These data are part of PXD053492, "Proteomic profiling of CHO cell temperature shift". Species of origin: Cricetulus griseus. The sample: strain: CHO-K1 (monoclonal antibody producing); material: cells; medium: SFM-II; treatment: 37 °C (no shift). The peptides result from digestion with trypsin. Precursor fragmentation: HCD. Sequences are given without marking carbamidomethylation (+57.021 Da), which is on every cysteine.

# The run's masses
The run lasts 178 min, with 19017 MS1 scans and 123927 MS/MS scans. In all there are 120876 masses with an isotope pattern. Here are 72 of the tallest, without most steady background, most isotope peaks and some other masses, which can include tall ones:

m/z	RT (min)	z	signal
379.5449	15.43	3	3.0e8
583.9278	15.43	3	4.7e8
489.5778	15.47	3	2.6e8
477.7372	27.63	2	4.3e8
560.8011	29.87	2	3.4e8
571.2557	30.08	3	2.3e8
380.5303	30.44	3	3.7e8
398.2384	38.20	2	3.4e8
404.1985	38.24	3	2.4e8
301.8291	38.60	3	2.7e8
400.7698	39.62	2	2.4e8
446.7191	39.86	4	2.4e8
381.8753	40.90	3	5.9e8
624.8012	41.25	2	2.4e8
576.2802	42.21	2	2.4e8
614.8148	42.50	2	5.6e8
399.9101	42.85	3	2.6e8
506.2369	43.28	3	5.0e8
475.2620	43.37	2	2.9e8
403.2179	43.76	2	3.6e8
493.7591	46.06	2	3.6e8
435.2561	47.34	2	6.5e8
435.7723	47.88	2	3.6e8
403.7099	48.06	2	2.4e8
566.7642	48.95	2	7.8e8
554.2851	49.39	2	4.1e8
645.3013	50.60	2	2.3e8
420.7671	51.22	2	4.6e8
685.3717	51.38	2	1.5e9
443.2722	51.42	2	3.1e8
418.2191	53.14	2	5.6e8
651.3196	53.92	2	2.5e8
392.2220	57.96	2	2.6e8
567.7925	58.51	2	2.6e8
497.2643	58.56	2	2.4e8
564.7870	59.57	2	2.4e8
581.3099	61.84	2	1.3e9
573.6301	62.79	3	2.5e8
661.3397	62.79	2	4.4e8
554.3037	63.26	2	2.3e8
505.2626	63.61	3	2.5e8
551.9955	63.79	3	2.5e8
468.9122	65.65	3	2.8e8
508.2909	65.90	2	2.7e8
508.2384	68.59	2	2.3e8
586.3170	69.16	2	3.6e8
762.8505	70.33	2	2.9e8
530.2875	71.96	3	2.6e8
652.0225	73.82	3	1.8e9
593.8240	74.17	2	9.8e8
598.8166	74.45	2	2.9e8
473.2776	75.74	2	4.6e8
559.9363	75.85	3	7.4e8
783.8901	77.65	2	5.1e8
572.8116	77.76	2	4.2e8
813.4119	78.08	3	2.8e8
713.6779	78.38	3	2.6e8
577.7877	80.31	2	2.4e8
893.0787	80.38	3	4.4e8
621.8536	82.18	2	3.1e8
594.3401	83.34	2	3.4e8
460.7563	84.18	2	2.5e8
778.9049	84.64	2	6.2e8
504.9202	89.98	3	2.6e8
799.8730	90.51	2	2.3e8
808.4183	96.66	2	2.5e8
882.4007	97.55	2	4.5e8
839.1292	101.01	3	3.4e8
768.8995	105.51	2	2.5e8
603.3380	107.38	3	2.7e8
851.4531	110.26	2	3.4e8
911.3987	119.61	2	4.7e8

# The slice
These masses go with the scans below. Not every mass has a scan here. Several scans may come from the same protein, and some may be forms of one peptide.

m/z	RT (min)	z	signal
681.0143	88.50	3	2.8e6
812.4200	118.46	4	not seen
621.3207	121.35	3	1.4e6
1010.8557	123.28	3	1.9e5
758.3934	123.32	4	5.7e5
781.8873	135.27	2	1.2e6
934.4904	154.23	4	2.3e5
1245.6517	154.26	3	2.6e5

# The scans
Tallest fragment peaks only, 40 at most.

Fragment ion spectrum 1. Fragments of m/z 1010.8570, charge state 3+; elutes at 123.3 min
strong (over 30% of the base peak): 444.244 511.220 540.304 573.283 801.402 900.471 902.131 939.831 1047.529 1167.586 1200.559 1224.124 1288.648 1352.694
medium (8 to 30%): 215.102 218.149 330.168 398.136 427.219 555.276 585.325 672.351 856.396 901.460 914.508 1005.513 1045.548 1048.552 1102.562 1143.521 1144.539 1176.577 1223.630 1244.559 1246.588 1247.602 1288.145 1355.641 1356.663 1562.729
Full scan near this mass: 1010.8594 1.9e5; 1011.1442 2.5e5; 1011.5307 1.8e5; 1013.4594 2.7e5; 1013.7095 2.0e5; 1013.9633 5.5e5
Best match: DVIKEIEDFDGLEALRLEGNTVGVEAAK
Confidence: toss-up
Annotation: 218.149 = y2+ +AK; 1102.562 = y21++; 1223.630 = y23++ +IE; 1288.145 = y24++ +E; 215.102 = b2+ +DV; 585.325 = b5+ +IKE; 1244.559 = b11-NH3+; 1356.663 = b12-H2O+; 1224.124 = y23++ M+1
Probable co-eluting peptide: SLEPLPSSGPDFGALGEEAEFVEVEPEAK [z=3] - 330.168 = b3+; 427.219 = b4+; 444.244 = y4+; 540.304 = b5+; 573.283 = y5+; 672.351 = y6+; 801.402 = y7+; 900.471 = y8+; 1047.529 = y9+; 1176.577 = y10+; 1355.641 = b14+; 1562.729 = y14+

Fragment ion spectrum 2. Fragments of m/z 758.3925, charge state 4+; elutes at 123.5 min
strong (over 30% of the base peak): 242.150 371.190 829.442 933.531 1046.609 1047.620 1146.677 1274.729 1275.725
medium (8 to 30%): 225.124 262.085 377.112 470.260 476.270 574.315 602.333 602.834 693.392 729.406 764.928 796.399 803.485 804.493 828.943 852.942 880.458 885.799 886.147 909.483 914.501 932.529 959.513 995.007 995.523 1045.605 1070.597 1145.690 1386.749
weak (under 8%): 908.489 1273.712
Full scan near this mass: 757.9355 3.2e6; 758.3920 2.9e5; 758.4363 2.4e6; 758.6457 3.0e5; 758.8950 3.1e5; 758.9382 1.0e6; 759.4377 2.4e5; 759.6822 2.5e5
Best match: DVIKEIEDFDGLEALRLEGNTVGVEAAK
Confidence: toss-up
Annotation: 574.315 = y6+; 828.943 = y16++; 829.442 = y16++ M+1

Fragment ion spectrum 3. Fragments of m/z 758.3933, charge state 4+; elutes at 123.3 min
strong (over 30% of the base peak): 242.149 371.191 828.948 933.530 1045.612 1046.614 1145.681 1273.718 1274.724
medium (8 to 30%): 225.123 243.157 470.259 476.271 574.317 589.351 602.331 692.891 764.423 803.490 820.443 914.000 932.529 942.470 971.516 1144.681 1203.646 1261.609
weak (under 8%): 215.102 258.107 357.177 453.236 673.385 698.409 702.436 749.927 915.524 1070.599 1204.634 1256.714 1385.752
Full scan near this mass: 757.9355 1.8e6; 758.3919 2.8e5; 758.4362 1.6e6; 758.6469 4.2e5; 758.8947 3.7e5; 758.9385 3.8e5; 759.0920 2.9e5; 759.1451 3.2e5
Best match: DVIKEIEDFDGLEALRLEGNTVGVEAAK
Confidence: very likely
Annotation: 574.317 = y6+; 673.385 = y7+ +V; 764.423 = y15++; 828.948 = y16++ +E; 914.000 = y18++ +GL; 971.516 = y19++ +D; 215.102 = b2+ +DV; 698.409 = b6+; 942.470 = b8+ +ED; 1261.609 = b11+ +FDG; 820.443 = y16-NH3++

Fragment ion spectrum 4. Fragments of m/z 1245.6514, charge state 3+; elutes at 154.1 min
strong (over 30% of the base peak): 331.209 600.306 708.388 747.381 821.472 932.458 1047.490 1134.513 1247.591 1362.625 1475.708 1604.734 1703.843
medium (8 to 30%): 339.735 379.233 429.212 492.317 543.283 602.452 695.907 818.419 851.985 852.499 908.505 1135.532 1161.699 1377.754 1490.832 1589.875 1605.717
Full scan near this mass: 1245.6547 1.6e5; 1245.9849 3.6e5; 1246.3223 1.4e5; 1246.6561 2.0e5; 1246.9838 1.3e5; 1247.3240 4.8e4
Best match: SEIPPALISLGEGLITAGAQLVELDLSDNAFGPDGVR
Confidence: near certain
Annotation: 331.209 = y3+ +GVR; 543.283 = y5+ +PD; 600.306 = y6+ +G; 747.381 = y7+ +F; 818.419 = y8+ +A; 932.458 = y9+ +N; 1047.490 = y10+ +D; 1134.513 = y11+ +S; 1247.591 = y12+ +L; 1362.625 = y13+ +D; 1475.708 = y14+ +L; 1604.734 = y15+ +E; 1703.843 = y16+ +V; 708.388 = b7+; 821.472 = b8+ +I; 908.505 = b9+ +S; 1377.754 = b14+; 1490.832 = b15+ +I; 429.212 = y4-NH3+; 379.233 = int. IPPA; 492.317 = int. PPALI

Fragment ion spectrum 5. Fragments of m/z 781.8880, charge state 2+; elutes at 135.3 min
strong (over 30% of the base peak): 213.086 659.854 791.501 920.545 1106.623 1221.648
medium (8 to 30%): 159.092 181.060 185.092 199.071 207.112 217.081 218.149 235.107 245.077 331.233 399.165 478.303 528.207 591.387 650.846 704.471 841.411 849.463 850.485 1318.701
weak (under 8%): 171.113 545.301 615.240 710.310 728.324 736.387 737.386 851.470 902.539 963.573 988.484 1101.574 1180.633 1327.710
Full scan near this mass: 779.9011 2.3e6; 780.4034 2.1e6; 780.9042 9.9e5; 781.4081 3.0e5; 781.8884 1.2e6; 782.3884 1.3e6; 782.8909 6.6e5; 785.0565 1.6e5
Best match: DEPDWESLIFLAK
Confidence: near certain
Annotation: 218.149 = y2+ +AK; 331.233 = y3+ +L; 478.303 = y4+ +F; 591.387 = y5+ +I; 704.471 = y6+ +L; 791.501 = y7+ +S; 920.545 = y8+ +E; 1106.623 = y9+ +W; 1221.648 = y10+ +D; 1318.701 = y11+ +P; 659.854 = y11++; 245.077 = b2+ +DE; 902.539 = y8-H2O+; 545.301 = y9-NH3++; 650.846 = y11-H2O++; 217.081 = a2+; 185.092 = int. PD-CO; 213.086 = int. PD; 399.165 = int. PDW; 528.207 = int. EPDW; 615.240 = int. PDWES; 728.324 = int. PDWESL; 159.092 = W immonium

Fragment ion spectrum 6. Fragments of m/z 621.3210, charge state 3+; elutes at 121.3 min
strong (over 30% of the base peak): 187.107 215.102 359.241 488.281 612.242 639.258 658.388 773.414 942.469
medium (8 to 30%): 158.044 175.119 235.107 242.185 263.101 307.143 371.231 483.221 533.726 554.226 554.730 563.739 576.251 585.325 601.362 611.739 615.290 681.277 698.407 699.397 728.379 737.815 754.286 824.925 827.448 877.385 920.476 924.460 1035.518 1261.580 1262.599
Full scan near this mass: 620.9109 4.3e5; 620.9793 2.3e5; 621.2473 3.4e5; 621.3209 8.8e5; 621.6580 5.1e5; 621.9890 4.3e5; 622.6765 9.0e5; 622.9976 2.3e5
Against scan 3, this peptide measures about 1168.60 Da lighter. Shared peaks include that scan's b2+, b6+ and b8+.
Best match: DVIKEIEDFDGLEALR
Confidence: near certain
Annotation: 175.119 = y1+ +R; 359.241 = y3+ +AL; 488.281 = y4+ +E; 601.362 = y5+ +L; 658.388 = y6+ +G; 773.414 = y7+ +D; 920.476 = y8+ +F; 1035.518 = y9+ +D; 215.102 = b2+ +DV; 585.325 = b5+ +IKE; 698.407 = b6+ +I; 827.448 = b7+ +E; 942.469 = b8+ +D; 1261.580 = b11+ +FDG; 924.460 = b8-H2O+; 187.107 = a2+; 235.107 = int. DF-CO; 242.185 = int. IK; 263.101 = int. DF

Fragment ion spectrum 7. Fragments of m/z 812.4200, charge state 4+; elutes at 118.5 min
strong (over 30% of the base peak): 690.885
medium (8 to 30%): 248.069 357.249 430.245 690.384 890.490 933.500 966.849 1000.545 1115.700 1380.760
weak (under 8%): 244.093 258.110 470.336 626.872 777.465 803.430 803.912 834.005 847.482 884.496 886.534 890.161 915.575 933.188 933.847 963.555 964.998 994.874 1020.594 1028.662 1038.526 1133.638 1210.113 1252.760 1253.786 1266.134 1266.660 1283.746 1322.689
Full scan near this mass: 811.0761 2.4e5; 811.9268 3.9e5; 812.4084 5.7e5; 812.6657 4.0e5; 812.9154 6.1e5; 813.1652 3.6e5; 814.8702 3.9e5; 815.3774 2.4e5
Best match: SCTTEEDQEKLMQITSLHSLNAFLLPIK
Confidence: very likely
Annotation: 357.249 = y3+ +PIK; 470.336 = y4+ +L; 915.575 = y8+; 1028.662 = y9+ +L; 1115.700 = y10+ +S; 1252.760 = y11+ +H; 626.872 = y11++; 777.465 = y14++ +TSL; 834.005 = y15++ +I; 963.555 = y17++ +MQ; 890.161 = y23+++; 933.188 = y24+++ +E; 966.849 = y25+++ +T; 1000.545 = y26+++ +T; 248.069 = b2+ +SC; 890.490 = y23+++ M+1

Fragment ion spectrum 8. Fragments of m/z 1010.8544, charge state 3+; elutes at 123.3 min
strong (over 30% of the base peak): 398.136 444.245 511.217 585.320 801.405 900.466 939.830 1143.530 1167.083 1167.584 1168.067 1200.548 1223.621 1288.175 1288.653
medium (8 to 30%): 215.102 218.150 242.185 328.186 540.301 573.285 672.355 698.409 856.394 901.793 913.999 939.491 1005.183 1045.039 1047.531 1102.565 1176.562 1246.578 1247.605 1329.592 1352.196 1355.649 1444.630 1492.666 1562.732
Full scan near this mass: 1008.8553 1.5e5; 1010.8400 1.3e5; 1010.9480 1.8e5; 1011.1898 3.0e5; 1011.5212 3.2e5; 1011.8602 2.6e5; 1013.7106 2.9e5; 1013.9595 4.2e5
The same neutral mass as scan 3, at another charge and at about the same time. The peaks in common include scan 3's b2+, b6+ and y18++.
Best match: DVIKEIEDFDGLEALRLEGNTVGVEAAK
Confidence: very likely
Annotation: 218.150 = y2+ +AK; 913.999 = y18++; 1045.039 = y20++ +FD; 1102.565 = y21++ +D; 1167.083 = y22++ +E; 1223.621 = y23++ +I; 1352.196 = y25++ +KE; 901.793 = y25+++; 939.491 = y26+++ +I; 215.102 = b2+ +DV; 328.186 = b3+ +I; 585.320 = b5+ +KE; 698.409 = b6+ +I; 1005.183 = p-NH3+++; 939.830 = y26+++ M+1; 1167.584 = y22++ M+1
Probable co-eluting peptide: SLEPLPSSGPDFGALGEEAEFVEVEPEAK [z=3] - 444.245 = y4+; 540.301 = b5+; 573.285 = y5+; 672.355 = y6+; 900.466 = y8+; 1047.531 = y9+; 1247.605 = y11+; 1355.649 = b14+

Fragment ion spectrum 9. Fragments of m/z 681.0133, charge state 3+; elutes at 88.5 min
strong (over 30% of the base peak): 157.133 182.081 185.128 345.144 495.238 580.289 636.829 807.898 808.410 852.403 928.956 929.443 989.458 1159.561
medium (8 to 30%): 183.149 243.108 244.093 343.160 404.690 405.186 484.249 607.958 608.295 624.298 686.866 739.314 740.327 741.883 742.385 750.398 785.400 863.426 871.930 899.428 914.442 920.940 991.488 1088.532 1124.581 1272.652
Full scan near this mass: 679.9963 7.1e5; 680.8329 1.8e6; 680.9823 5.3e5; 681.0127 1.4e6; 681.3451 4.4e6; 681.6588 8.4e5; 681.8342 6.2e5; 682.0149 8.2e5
Best match: ALNQDQVIAVHIDNGFMR
Confidence: near certain
Annotation: 624.298 = y5+; 739.314 = y6+ +D; 852.403 = y7+ +I; 989.458 = y8+ +H; 495.238 = y8++; 1088.532 = y9+ +V; 1159.561 = y10+ +A; 580.289 = y10++; 1272.652 = y11+ +I; 636.829 = y11++; 750.398 = y13++ +QV; 807.898 = y14++ +D; 871.930 = y15++ +Q; 928.956 = y16++ +N; 185.128 = b2+ +AL; 741.883 = y13-NH3++; 863.426 = y15-NH3++; 157.133 = a2+; 243.108 = int. NQ; 244.093 = int. QD; 343.160 = int. DQV; 742.385 = y13-NH3++ M+1

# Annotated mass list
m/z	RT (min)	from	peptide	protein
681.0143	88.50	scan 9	ALNQDQVIAVHIDNGFMR	Gmps
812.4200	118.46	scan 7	SCTTEEDQEKLMQITSLHSLNAFLLPIK	Gmps
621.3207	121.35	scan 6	DVIKEIEDFDGLEALR	Rangap1
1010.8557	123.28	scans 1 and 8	DVIKEIEDFDGLEALRLEGNTVGVEAAK	Rangap1
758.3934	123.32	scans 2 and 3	DVIKEIEDFDGLEALRLEGNTVGVEAAK	Rangap1
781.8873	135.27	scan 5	DEPDWESLIFLAK	Gmps
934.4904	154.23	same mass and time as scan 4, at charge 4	SEIPPALISLGEGLITAGAQLVELDLSDNAFGPDGVR	Rangap1
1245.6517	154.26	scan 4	SEIPPALISLGEGLITAGAQLVELDLSDNAFGPDGVR	Rangap1

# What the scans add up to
- Scans 3, 4, 6 and 8: 3 peptides of Ran GTPase-activating protein 1 (Rangap1, A0A9J7FLS2). These scans cover residues 40-67 and 94-130 of its 586 residues. Scans 1 and 2 may belong here too.
- Scans 5, 7 and 9: 3 peptides of GMP synthase [glutamine-hydrolyzing] (Gmps, A0A9J7F5B8). These scans cover residues 299-316, 528-555 and 576-588 of its 733 residues.